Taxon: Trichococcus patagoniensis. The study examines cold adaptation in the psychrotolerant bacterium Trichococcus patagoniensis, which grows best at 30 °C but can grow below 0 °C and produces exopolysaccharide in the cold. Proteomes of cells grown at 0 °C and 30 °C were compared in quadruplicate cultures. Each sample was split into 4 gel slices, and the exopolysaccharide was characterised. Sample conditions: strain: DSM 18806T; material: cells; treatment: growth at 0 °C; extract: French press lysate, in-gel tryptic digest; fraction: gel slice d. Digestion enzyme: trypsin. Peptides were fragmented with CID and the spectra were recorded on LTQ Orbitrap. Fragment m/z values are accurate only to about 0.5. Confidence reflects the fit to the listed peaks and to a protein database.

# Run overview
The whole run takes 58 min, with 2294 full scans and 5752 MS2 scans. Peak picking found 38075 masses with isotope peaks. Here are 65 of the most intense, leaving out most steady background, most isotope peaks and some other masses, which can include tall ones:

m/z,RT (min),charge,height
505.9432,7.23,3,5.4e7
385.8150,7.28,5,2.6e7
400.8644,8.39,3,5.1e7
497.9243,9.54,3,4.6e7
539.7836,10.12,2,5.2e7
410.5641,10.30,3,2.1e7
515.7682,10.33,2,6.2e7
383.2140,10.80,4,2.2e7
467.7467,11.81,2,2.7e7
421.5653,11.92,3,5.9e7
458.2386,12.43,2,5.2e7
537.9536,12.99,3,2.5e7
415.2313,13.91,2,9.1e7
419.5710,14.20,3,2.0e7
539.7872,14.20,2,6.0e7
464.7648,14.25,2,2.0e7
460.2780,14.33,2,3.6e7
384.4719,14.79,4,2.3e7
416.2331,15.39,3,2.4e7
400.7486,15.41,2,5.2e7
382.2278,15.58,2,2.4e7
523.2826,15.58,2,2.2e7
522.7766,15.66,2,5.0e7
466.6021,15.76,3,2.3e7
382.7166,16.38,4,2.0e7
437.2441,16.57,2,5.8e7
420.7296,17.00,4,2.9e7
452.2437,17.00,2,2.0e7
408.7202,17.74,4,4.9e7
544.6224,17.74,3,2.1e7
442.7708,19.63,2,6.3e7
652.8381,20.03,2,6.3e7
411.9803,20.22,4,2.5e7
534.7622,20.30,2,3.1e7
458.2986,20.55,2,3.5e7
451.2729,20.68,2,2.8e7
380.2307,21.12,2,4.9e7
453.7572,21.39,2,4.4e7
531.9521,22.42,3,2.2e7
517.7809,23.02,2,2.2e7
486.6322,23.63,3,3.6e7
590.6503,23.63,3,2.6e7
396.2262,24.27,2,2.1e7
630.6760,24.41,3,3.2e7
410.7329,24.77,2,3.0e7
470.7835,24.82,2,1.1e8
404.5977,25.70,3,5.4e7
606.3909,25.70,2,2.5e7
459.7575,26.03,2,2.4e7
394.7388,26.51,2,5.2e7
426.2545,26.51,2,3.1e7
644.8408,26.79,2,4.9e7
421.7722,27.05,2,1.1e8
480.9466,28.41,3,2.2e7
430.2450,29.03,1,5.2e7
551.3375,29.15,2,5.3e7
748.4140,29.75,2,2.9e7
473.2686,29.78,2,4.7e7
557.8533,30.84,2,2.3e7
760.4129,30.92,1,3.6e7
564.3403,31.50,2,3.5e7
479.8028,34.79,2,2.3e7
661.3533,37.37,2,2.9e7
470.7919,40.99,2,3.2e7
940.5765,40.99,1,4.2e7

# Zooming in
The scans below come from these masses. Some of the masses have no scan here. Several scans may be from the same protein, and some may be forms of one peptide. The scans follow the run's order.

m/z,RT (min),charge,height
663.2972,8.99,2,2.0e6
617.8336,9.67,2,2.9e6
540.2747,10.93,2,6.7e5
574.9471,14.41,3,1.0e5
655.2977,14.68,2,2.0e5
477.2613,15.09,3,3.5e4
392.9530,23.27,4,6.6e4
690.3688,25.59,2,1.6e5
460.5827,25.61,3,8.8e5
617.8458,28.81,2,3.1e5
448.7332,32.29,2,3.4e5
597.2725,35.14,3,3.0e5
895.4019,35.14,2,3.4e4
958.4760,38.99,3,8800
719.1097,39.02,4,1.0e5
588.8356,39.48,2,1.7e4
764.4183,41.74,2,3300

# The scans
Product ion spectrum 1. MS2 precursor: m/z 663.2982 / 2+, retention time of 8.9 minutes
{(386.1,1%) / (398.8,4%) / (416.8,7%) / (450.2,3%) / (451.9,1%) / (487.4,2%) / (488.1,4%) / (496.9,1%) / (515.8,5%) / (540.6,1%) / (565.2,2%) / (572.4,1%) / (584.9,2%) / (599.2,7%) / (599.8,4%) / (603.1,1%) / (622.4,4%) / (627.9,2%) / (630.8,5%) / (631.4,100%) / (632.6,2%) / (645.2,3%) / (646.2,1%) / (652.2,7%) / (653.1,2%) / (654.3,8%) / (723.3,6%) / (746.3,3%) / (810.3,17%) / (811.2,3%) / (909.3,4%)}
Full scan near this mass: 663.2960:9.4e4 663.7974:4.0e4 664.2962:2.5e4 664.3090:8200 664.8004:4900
Fragment assignments:
* 450.2 = y3
* 488.1 = a5
* 652.2 = y5
* 653.1 = y5 M+1
* 654.3 = prec-H2O++
* 723.3 = y6
* 810.3 = y7
* 811.2 = y7 M+1
* 909.3 = y8
Top candidate: [-17.0265]-QASM[+15.9949]VSASDM[+15.9949]KR
Estimated probability: 99%
Source protein: Large ribosomal subunit protein bL35 (rpmI, A0A2T5IR04)

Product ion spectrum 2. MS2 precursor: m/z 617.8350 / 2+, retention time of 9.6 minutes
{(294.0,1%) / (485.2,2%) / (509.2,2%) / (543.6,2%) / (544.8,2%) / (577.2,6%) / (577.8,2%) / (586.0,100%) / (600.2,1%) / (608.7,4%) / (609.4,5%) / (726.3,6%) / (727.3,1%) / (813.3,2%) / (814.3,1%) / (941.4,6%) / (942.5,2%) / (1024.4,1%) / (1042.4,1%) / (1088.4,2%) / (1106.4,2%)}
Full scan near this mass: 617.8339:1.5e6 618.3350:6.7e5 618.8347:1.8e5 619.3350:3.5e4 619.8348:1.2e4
Fragment assignments:
* 294.0 = y2
* 485.2 = b4
* 509.2 = y4
* 608.7 = prec-H2O++
* 726.3 = b6
* 727.3 = b6 M+1
* 813.3 = b7
* 814.3 = b7 M+1
* 941.4 = b8
* 942.5 = b8 M+1
* 1088.4 = b9
Top candidate: RISQQLSQM[+15.9949]K
Estimated probability: 99%
Source protein: Large ribosomal subunit protein bL35 (rpmI, A0A2T5IR04)

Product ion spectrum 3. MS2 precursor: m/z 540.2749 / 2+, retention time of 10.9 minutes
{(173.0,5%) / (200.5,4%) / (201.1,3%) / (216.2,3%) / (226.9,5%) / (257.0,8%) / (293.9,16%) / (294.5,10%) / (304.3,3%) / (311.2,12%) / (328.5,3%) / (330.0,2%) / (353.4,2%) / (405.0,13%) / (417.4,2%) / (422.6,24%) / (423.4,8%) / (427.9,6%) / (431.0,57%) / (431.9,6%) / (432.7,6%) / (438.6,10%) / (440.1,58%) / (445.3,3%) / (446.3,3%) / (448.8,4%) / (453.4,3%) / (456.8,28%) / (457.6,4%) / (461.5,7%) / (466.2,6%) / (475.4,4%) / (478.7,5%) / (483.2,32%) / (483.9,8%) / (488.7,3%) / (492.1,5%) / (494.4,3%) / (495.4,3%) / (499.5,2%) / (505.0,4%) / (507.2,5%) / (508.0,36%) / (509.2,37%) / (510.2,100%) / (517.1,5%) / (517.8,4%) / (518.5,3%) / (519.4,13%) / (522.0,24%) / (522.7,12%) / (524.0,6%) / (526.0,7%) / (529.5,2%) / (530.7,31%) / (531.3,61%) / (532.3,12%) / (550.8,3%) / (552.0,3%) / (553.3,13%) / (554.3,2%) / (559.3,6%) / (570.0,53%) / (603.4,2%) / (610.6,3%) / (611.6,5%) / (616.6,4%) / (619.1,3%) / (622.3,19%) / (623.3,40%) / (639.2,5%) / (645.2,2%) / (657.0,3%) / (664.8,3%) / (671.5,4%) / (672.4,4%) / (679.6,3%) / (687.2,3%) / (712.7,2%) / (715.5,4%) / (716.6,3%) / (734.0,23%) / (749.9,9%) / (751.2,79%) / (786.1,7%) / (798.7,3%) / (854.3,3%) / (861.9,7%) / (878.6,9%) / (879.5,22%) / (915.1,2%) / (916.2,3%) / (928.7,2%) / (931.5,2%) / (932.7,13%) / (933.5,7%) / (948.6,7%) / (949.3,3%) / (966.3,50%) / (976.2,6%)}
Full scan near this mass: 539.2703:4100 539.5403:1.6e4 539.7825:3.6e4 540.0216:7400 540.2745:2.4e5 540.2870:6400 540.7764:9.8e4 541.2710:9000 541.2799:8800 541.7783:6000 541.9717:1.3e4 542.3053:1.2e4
Fragment assignments:
* 173.0 = a2
* 201.1 = b2
* 293.9 = y2
* 311.2 = b3-H2O
* 405.0 = y3-H2O
* 440.1 = y7++ or b4-NH3
* 456.8 = b4
* 483.9 = y8++
* 492.1 = y4-H2O
* 510.2 = y4
* 531.3 = prec-H2O++
* 553.3 = b5-NH3
* 554.3 = b5-NH3 M+1
* 570.0 = b5
* 623.3 = y5
* 639.2 = b6-H2O
* 751.2 = y6
* 879.5 = y7
* 916.2 = b8-NH3
* 949.3 = y8-NH3
* 966.3 = y8
Top candidate: ISQQLSQ[+0.9840]M[+15.9949]K
Estimated probability: 98%
Source protein: Large ribosomal subunit protein bL35 (rpmI, A0A2T5IR04)

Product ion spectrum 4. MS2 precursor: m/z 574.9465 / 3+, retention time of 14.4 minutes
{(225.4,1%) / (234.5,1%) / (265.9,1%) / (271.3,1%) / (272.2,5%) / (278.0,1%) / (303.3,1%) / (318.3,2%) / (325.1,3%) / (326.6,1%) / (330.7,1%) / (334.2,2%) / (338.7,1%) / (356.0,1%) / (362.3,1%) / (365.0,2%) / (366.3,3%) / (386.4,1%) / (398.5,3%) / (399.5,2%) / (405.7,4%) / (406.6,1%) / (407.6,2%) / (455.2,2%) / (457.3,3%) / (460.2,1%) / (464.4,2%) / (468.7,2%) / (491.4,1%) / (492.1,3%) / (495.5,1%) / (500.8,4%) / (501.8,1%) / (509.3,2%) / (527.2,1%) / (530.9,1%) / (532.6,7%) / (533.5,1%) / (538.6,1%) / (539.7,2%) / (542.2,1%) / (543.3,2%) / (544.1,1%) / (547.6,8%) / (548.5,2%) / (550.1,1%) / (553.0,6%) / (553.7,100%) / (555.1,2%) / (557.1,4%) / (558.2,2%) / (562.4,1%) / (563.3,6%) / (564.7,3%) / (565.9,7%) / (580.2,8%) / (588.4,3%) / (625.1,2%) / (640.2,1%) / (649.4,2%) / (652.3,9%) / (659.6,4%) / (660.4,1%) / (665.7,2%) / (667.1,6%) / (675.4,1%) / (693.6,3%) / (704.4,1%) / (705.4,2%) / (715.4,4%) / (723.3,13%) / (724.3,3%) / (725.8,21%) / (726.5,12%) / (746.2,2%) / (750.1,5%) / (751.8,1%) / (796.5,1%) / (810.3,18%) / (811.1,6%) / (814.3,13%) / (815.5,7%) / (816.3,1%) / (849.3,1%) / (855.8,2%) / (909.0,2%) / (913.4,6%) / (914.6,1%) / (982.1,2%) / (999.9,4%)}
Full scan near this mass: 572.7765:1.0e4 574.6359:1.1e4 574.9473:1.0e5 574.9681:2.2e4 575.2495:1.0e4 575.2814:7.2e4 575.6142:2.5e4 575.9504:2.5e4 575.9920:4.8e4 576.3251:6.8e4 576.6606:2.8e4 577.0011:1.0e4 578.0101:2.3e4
Relative to scan 1, the neutral mass is about 397.24 Da heavier. Recurring here: that scan's y5, y6 and y7.
Fragment assignments:
* 407.6 = b7++
* 455.2 = y8++
* 457.3 = b8++
* 500.8 = b9++
* 509.3 = b4
* 580.2 = b5
* 649.4 = b6-H2O
* 652.3 = y5
* 723.3 = y6
* 724.3 = y6 M+1
* 810.3 = y7
* 811.1 = y7 M+1
* 814.3 = b7
* 913.4 = b8
Top candidate: [-17.0265]-QLRQASM[+15.9949]VSASDM[+15.9949]KR
Estimated probability: 99%
Source protein: Large ribosomal subunit protein bL35 (rpmI, A0A2T5IR04)

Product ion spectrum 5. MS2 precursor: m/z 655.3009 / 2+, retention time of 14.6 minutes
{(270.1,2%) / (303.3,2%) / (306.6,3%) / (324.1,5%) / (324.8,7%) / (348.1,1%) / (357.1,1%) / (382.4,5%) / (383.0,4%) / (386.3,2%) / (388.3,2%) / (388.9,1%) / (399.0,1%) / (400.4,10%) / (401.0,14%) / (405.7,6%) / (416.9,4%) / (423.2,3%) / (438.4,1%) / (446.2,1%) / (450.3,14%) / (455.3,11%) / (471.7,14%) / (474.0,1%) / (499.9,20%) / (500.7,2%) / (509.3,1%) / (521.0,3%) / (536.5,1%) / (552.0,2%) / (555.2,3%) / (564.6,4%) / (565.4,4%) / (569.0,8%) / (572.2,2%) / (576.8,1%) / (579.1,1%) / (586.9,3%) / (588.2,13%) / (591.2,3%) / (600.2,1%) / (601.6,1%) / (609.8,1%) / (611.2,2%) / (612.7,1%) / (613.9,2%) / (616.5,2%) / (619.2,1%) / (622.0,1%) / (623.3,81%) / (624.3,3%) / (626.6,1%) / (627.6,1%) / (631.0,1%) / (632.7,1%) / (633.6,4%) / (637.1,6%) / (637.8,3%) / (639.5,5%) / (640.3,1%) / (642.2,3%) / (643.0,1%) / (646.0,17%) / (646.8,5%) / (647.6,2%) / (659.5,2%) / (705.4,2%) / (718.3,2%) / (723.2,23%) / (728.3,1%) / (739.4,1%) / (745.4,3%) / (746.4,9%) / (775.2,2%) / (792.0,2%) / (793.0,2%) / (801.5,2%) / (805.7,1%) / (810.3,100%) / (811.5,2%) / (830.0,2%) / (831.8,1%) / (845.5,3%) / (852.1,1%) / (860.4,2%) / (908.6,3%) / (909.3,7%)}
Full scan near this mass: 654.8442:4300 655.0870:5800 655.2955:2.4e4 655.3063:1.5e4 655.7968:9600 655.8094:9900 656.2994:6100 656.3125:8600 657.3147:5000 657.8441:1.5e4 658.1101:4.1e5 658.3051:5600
Relative to scan 1, this peptide measures about 15.99 Da lighter. Recurring here: scan 1's y6, y7 and y8.
Fragment assignments:
* 270.1 = b3
* 383.0 = b4-H2O
* 401.0 = b4
* 455.3 = y8++
* 569.0 = b6-H2O
* 646.0 = prec-H2O++
* 723.2 = y6
* 810.3 = y7
* 909.3 = y8
Top candidate: [-17.0265]-QASMVSASDM[+15.9949]KR
Estimated probability: 99%
Source protein: Large ribosomal subunit protein bL35 (rpmI, A0A2T5IR04)

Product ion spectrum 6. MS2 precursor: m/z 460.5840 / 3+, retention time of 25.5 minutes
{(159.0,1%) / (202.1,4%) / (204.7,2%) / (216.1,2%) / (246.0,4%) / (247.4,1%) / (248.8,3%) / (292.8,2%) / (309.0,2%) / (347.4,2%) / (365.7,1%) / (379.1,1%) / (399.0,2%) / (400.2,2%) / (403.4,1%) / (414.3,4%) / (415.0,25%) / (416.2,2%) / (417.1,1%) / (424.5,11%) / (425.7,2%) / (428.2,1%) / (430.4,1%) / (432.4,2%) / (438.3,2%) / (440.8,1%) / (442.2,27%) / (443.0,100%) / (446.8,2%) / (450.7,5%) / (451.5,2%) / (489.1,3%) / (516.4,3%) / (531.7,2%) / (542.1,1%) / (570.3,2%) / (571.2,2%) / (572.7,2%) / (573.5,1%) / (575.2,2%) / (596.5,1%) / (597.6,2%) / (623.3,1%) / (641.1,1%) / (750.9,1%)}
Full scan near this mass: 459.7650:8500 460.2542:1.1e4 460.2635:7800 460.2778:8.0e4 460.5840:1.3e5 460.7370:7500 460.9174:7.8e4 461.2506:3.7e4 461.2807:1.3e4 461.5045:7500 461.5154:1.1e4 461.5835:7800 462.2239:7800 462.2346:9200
Fragment assignments:
* 202.1 = y3++
* 415.0 = y7++
* 424.5 = b8-NH3++
* 489.1 = b9++
* 516.4 = y4
Top candidate: HAEVDAQLIEVR
Estimated probability: 85%
Source protein: ATP synthase subunit b (atpF, A0A2T5IN75)

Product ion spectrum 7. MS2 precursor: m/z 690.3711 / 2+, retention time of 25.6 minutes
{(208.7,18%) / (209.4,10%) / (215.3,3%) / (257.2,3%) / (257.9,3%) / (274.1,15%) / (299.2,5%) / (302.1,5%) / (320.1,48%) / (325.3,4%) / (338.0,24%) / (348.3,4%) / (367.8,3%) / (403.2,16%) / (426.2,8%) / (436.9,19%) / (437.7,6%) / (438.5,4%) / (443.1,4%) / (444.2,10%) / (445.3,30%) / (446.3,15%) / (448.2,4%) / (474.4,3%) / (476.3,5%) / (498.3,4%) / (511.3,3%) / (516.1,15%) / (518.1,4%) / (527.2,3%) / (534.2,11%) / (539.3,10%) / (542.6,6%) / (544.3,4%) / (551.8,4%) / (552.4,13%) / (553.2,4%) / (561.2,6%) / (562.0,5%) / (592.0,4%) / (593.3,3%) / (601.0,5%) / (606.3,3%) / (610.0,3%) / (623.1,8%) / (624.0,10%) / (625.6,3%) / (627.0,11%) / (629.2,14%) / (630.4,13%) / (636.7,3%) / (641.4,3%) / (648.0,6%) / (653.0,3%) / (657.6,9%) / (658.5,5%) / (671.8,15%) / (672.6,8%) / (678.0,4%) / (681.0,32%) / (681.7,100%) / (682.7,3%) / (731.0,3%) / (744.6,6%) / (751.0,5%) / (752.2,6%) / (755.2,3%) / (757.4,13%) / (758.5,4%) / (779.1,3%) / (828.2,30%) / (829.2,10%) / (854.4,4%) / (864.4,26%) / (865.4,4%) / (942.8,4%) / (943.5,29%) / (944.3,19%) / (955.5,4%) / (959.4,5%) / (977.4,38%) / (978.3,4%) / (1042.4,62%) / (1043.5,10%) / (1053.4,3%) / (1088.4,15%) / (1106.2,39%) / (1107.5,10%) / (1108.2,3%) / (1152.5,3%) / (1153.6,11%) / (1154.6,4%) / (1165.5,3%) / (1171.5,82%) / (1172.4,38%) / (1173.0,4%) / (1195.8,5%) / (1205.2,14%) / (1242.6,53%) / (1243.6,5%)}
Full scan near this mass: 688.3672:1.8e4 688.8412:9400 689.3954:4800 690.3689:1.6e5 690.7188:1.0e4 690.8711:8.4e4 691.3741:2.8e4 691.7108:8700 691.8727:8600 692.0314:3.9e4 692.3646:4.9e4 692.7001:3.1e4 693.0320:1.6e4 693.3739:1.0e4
Fragment assignments:
* 274.1 = y2
* 320.1 = b3-H2O
* 338.0 = b3
* 403.2 = y3
* 436.9 = b4
* 437.7 = b4 M+1
* 516.1 = y4
* 534.2 = b5-H2O
* 623.1 = b6
* 629.2 = y5
* 681.7 = prec-H2O++
* 757.4 = y6
* 758.5 = y6 M+1
* 828.2 = y7
* 829.2 = y7 M+1
* 864.4 = b8
* 865.4 = b8 M+1
* 943.5 = y8
* 944.3 = y8 M+1
* 959.4 = b9-H2O
* 977.4 = b9
* 978.3 = b9 M+1
* 1042.4 = y9
* 1043.5 = y9 M+1
* 1088.4 = b10-H2O
* 1106.2 = b10
* 1153.6 = y10-H2O
* 1171.5 = y10
* 1172.4 = y10 M+1
* 1242.6 = y11
* 1243.6 = y11 M+1
Top candidate: HAEVDAQLIEVR
Estimated probability: 99%
Source protein: ATP synthase subunit b (atpF, A0A2T5IN75)

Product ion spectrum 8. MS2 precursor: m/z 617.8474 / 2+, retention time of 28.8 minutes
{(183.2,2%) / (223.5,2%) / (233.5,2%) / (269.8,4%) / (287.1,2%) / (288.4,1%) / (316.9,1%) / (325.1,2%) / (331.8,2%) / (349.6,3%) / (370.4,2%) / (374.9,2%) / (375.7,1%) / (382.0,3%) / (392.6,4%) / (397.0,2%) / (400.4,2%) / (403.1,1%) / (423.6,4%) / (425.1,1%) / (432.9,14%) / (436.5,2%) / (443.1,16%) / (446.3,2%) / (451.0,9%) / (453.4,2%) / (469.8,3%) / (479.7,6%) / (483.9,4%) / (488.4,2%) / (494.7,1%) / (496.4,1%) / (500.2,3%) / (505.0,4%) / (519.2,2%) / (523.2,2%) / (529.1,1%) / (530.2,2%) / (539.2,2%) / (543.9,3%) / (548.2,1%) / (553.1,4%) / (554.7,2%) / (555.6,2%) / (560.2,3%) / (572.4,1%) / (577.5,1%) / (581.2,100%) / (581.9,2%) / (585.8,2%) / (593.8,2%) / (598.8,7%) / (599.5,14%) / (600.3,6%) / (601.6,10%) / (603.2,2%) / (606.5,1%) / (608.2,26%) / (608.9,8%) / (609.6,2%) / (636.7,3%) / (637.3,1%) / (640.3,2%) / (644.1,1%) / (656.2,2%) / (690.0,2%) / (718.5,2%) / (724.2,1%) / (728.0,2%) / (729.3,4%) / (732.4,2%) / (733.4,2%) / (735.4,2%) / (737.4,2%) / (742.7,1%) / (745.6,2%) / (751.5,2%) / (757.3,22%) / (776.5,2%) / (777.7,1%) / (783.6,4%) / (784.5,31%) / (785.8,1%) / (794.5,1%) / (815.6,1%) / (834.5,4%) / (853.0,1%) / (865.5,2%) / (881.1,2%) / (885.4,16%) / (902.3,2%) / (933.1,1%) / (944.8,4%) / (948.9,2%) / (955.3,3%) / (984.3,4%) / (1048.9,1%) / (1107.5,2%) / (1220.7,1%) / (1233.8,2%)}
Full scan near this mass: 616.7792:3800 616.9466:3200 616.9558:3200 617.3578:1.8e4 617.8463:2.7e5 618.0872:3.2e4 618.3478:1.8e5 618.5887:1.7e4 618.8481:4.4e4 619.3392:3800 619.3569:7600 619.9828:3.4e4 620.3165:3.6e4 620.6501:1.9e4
Fragment assignments:
* 374.9 = y3
* 392.6 = y7++
* 432.9 = b4-H2O
* 443.1 = y8++
* 451.0 = b4
* 530.2 = b5-H2O
* 608.9 = prec-H2O++
* 729.3 = b7-H2O
* 784.5 = y7
* 885.4 = y8
* 984.3 = y9
Top candidate: YSVTPAQLSIR
Estimated probability: 80%
Source protein: Diketogulonate reductase-like aldo/keto reductase (C8U37_103127, A0A2T5IPI7), if the peptide is right

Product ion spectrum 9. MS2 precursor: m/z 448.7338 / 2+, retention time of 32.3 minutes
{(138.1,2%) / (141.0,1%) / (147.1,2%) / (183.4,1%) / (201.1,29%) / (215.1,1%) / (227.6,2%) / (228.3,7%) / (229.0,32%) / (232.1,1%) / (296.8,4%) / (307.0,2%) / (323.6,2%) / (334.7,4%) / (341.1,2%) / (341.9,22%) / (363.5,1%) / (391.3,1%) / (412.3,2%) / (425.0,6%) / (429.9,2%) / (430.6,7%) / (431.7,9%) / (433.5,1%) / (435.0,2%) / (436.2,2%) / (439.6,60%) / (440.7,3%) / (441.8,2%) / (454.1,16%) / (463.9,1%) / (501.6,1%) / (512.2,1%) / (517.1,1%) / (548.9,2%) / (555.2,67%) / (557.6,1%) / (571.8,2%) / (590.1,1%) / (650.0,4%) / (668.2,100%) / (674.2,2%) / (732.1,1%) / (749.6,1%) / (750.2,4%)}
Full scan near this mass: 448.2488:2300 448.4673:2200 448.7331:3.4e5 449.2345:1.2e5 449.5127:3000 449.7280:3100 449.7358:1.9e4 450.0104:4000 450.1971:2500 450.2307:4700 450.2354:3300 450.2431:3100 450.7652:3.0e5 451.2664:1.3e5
Fragment assignments:
* 147.1 = y1
* 201.1 = a2
* 229.0 = b2
* 307.0 = y2
* 334.7 = y5++
* 341.9 = b3
* 425.0 = b4-H2O
* 436.2 = y3-H2O
* 439.6 = prec-H2O++
* 454.1 = y3
* 555.2 = y4
* 668.2 = y5
* 750.2 = b6
Top candidate: DLLTFC[+57.0215]K
Estimated probability: 99%
Source protein: Diketogulonate reductase-like aldo/keto reductase (C8U37_103127, A0A2T5IPI7)

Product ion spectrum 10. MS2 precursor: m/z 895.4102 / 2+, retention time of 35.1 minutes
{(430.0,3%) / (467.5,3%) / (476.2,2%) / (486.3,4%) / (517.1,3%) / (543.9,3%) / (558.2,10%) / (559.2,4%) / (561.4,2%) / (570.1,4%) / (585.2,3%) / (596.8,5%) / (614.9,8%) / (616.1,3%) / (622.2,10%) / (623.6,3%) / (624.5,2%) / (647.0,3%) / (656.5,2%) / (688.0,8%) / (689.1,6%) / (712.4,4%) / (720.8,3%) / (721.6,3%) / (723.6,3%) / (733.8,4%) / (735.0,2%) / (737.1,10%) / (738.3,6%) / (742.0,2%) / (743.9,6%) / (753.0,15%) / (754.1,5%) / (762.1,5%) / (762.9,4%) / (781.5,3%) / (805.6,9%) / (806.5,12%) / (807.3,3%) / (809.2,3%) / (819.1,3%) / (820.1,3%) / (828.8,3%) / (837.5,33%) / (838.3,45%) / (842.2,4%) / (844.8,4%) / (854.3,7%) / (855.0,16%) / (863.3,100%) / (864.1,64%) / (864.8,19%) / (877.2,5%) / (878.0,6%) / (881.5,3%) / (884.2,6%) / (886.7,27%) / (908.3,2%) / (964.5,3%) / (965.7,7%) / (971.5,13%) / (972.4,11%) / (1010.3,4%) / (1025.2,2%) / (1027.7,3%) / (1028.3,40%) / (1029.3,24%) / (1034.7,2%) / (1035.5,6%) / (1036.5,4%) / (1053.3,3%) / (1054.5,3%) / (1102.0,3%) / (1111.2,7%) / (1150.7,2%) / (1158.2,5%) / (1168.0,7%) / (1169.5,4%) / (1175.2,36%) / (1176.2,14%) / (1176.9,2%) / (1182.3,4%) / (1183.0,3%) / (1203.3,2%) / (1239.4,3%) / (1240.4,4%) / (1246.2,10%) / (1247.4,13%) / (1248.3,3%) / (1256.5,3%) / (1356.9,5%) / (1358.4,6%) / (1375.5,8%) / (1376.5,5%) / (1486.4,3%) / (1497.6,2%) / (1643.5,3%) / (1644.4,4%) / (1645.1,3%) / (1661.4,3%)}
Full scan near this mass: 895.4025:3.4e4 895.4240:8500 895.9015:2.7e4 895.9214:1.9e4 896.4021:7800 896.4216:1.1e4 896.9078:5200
Fragment assignments:
* 543.9 = b5
* 622.2 = y5
* 688.0 = y12++
* 737.1 = y6
* 738.3 = y6 M+1
* 753.0 = y13++
* 762.1 = b7
* 819.1 = b8
* 838.3 = y15++
* 884.2 = y7
* 971.5 = y8
* 1010.3 = y9-H2O
* 1028.3 = y9
* 1029.3 = y9 M+1
* 1053.3 = b10
* 1175.2 = y10
* 1176.2 = y10 M+1
* 1239.4 = b12
* 1246.2 = y11
* 1375.5 = y12
* 1376.5 = y12 M+1
* 1643.5 = b15
Top candidate: DGIEEAFGSFDAM[+15.9949]KEK
Estimated probability: 99%
Source protein: Superoxide dismutase (C8U37_1074, A0A2T5ILD0)

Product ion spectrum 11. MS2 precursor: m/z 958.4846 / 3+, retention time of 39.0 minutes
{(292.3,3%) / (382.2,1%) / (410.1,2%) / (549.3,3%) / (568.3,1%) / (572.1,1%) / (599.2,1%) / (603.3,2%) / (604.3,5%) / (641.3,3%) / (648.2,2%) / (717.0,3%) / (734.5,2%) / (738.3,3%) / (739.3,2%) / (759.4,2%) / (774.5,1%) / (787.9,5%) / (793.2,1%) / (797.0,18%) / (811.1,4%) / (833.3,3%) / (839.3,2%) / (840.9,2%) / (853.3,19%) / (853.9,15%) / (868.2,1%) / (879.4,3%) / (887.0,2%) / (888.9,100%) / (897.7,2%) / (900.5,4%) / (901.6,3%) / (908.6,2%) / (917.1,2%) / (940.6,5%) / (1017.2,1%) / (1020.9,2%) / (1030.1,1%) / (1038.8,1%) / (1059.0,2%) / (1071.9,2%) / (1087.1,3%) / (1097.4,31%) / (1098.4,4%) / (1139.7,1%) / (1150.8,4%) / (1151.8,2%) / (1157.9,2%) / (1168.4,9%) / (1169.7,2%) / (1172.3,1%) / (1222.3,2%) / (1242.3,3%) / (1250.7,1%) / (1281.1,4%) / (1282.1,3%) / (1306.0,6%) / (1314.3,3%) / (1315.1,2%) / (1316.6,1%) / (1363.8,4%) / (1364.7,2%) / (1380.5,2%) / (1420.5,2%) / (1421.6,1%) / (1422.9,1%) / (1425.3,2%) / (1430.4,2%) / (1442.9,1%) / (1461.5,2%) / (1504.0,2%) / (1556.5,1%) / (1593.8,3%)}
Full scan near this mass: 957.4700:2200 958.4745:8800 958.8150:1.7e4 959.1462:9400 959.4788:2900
Fragment assignments:
* 549.3 = y12++
* 641.3 = y14++
* 738.3 = b14-H2O++
* 787.9 = b15-H2O++
* 797.0 = b15++
* 853.9 = b16++
* 888.9 = b17++
* 1087.1 = b22++
* 1097.4 = y12
* 1098.4 = y12 M+1
* 1168.4 = y13
Top candidate: NNGGGHANHSLFWTVLAPNAGGEPTGAVK
Estimated probability: 90%
Source protein: Superoxide dismutase (C8U37_1074, A0A2T5ILD0)

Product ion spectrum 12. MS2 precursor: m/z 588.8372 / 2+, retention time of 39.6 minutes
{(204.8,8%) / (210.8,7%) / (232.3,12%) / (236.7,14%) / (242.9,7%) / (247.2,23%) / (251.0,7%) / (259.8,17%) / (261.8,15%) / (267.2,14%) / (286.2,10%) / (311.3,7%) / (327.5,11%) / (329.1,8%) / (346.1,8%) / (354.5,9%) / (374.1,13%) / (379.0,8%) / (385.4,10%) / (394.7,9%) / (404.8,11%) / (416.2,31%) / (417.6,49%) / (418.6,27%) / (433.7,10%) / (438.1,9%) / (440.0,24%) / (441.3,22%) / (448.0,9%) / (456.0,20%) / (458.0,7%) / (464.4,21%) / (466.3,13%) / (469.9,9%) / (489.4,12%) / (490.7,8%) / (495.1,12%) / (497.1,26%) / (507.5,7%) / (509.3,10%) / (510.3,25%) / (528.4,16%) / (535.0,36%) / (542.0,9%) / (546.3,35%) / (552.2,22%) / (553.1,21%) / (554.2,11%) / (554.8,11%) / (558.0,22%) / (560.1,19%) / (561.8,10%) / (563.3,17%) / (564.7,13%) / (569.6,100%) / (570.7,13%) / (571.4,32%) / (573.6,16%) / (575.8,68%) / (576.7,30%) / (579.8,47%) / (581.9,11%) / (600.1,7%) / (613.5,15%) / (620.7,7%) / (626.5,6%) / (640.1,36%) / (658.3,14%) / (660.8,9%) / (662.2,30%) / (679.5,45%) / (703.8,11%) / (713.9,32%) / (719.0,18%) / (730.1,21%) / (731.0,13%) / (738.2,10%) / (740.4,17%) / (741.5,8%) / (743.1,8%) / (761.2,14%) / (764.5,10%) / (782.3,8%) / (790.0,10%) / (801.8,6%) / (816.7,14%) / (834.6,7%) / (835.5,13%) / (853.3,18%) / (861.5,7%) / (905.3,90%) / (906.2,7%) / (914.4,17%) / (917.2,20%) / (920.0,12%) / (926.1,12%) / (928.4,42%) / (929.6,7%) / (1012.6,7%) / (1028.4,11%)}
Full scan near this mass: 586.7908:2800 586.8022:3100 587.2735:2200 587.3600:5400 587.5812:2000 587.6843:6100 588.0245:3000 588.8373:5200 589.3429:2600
Fragment assignments:
* 242.9 = y2-NH3
* 329.1 = b4
* 416.2 = y4
* 440.0 = b5-H2O
* 458.0 = b5
* 497.1 = b6-H2O
* 563.3 = y5
* 579.8 = prec-H2O++
* 662.2 = y6
* 743.1 = b8-H2O
* 761.2 = b8
* 905.3 = y9
* 906.2 = y9 M+1
* 917.2 = b10
* 1012.6 = b11-H2O
Top candidate: TGLGEGVFGVIK
Estimated probability: 99%
Source protein: Methyltransferase family protein (C8U37_10665, A0A2T5IM74)

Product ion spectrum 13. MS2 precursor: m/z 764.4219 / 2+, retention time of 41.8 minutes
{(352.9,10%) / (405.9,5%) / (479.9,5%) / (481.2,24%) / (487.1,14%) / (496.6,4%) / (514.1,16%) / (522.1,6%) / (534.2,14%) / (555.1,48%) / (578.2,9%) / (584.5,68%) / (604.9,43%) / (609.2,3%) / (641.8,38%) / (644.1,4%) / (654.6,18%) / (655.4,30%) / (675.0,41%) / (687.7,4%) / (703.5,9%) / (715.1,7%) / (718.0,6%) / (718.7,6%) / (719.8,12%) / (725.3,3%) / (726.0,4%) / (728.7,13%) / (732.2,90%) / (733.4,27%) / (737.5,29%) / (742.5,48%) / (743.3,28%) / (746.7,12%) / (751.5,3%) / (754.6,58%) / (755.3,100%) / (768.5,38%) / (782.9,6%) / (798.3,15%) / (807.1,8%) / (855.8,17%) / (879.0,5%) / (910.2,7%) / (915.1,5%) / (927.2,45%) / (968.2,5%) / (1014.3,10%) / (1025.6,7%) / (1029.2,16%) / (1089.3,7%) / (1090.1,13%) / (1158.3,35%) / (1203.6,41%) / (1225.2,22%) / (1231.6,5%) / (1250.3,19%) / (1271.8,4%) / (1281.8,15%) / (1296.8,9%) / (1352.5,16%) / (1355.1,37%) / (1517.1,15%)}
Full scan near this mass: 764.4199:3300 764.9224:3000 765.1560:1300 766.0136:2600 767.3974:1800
Fragment assignments:
* 481.2 = b4-H2O
* 487.1 = y5
* 584.5 = y6
* 655.4 = y7
* 742.5 = b6-H2O
* 751.5 = y8-NH3
* 755.3 = prec-H2O++
* 768.5 = y8
* 1271.8 = y12
* 1296.8 = b12
Top candidate: QQLENFLAPALAGR
Estimated probability: 99%
Source protein: Uncharacterized protein (C8U37_108137, A0A2T5IL83)

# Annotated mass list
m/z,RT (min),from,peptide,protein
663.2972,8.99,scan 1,[-17.0265]-QASM[+15.9949]VSASDM[+15.9949]KR,rpmI
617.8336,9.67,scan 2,RISQQLSQM[+15.9949]K,rpmI
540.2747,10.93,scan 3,ISQQLSQ[+0.9840]M[+15.9949]K,rpmI
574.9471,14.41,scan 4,[-17.0265]-QLRQASM[+15.9949]VSASDM[+15.9949]KR,rpmI
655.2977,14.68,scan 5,[-17.0265]-QASMVSASDM[+15.9949]KR,rpmI
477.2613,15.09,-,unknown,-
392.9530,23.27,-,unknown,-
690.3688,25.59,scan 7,HAEVDAQLIEVR,atpF
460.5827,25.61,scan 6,HAEVDAQLIEVR,atpF
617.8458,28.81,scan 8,YSVTPAQLSIR (uncertain),"Diketogulonate reductase-like aldo/keto reductase (A0A2T5IPI7), if the peptide is right"
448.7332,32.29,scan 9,DLLTFC[+57.0215]K,Diketogulonate reductase-like aldo/keto reductase (A0A2T5IPI7)
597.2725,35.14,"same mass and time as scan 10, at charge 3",DGIEEAFGSFDAM[+15.9949]KEK,Superoxide dismutase (A0A2T5ILD0)
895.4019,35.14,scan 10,DGIEEAFGSFDAM[+15.9949]KEK,Superoxide dismutase (A0A2T5ILD0)
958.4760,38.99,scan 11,NNGGGHANHSLFWTVLAPNAGGEPTGAVK,Superoxide dismutase (A0A2T5ILD0)
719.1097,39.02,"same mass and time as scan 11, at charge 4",NNGGGHANHSLFWTVLAPNAGGEPTGAVK,Superoxide dismutase (A0A2T5ILD0)
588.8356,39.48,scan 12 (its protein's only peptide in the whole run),TGLGEGVFGVIK,Methyltransferase family protein (A0A2T5IM74) (rests on one peptide)
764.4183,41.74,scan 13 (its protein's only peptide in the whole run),QQLENFLAPALAGR,Uncharacterized protein (A0A2T5IL83) (rests on one peptide)

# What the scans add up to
- Scans 1, 2, 3, 4 and 5: 4 peptides of Large ribosomal subunit protein bL35 (rpmI, A0A2T5IR04). These scans cover residues 43-66 of its 66 residues.
- Scans 10 and 11: 2 peptides of Superoxide dismutase (C8U37_1074, A0A2T5ILD0). These scans cover residues 74-118 of its 202 residues.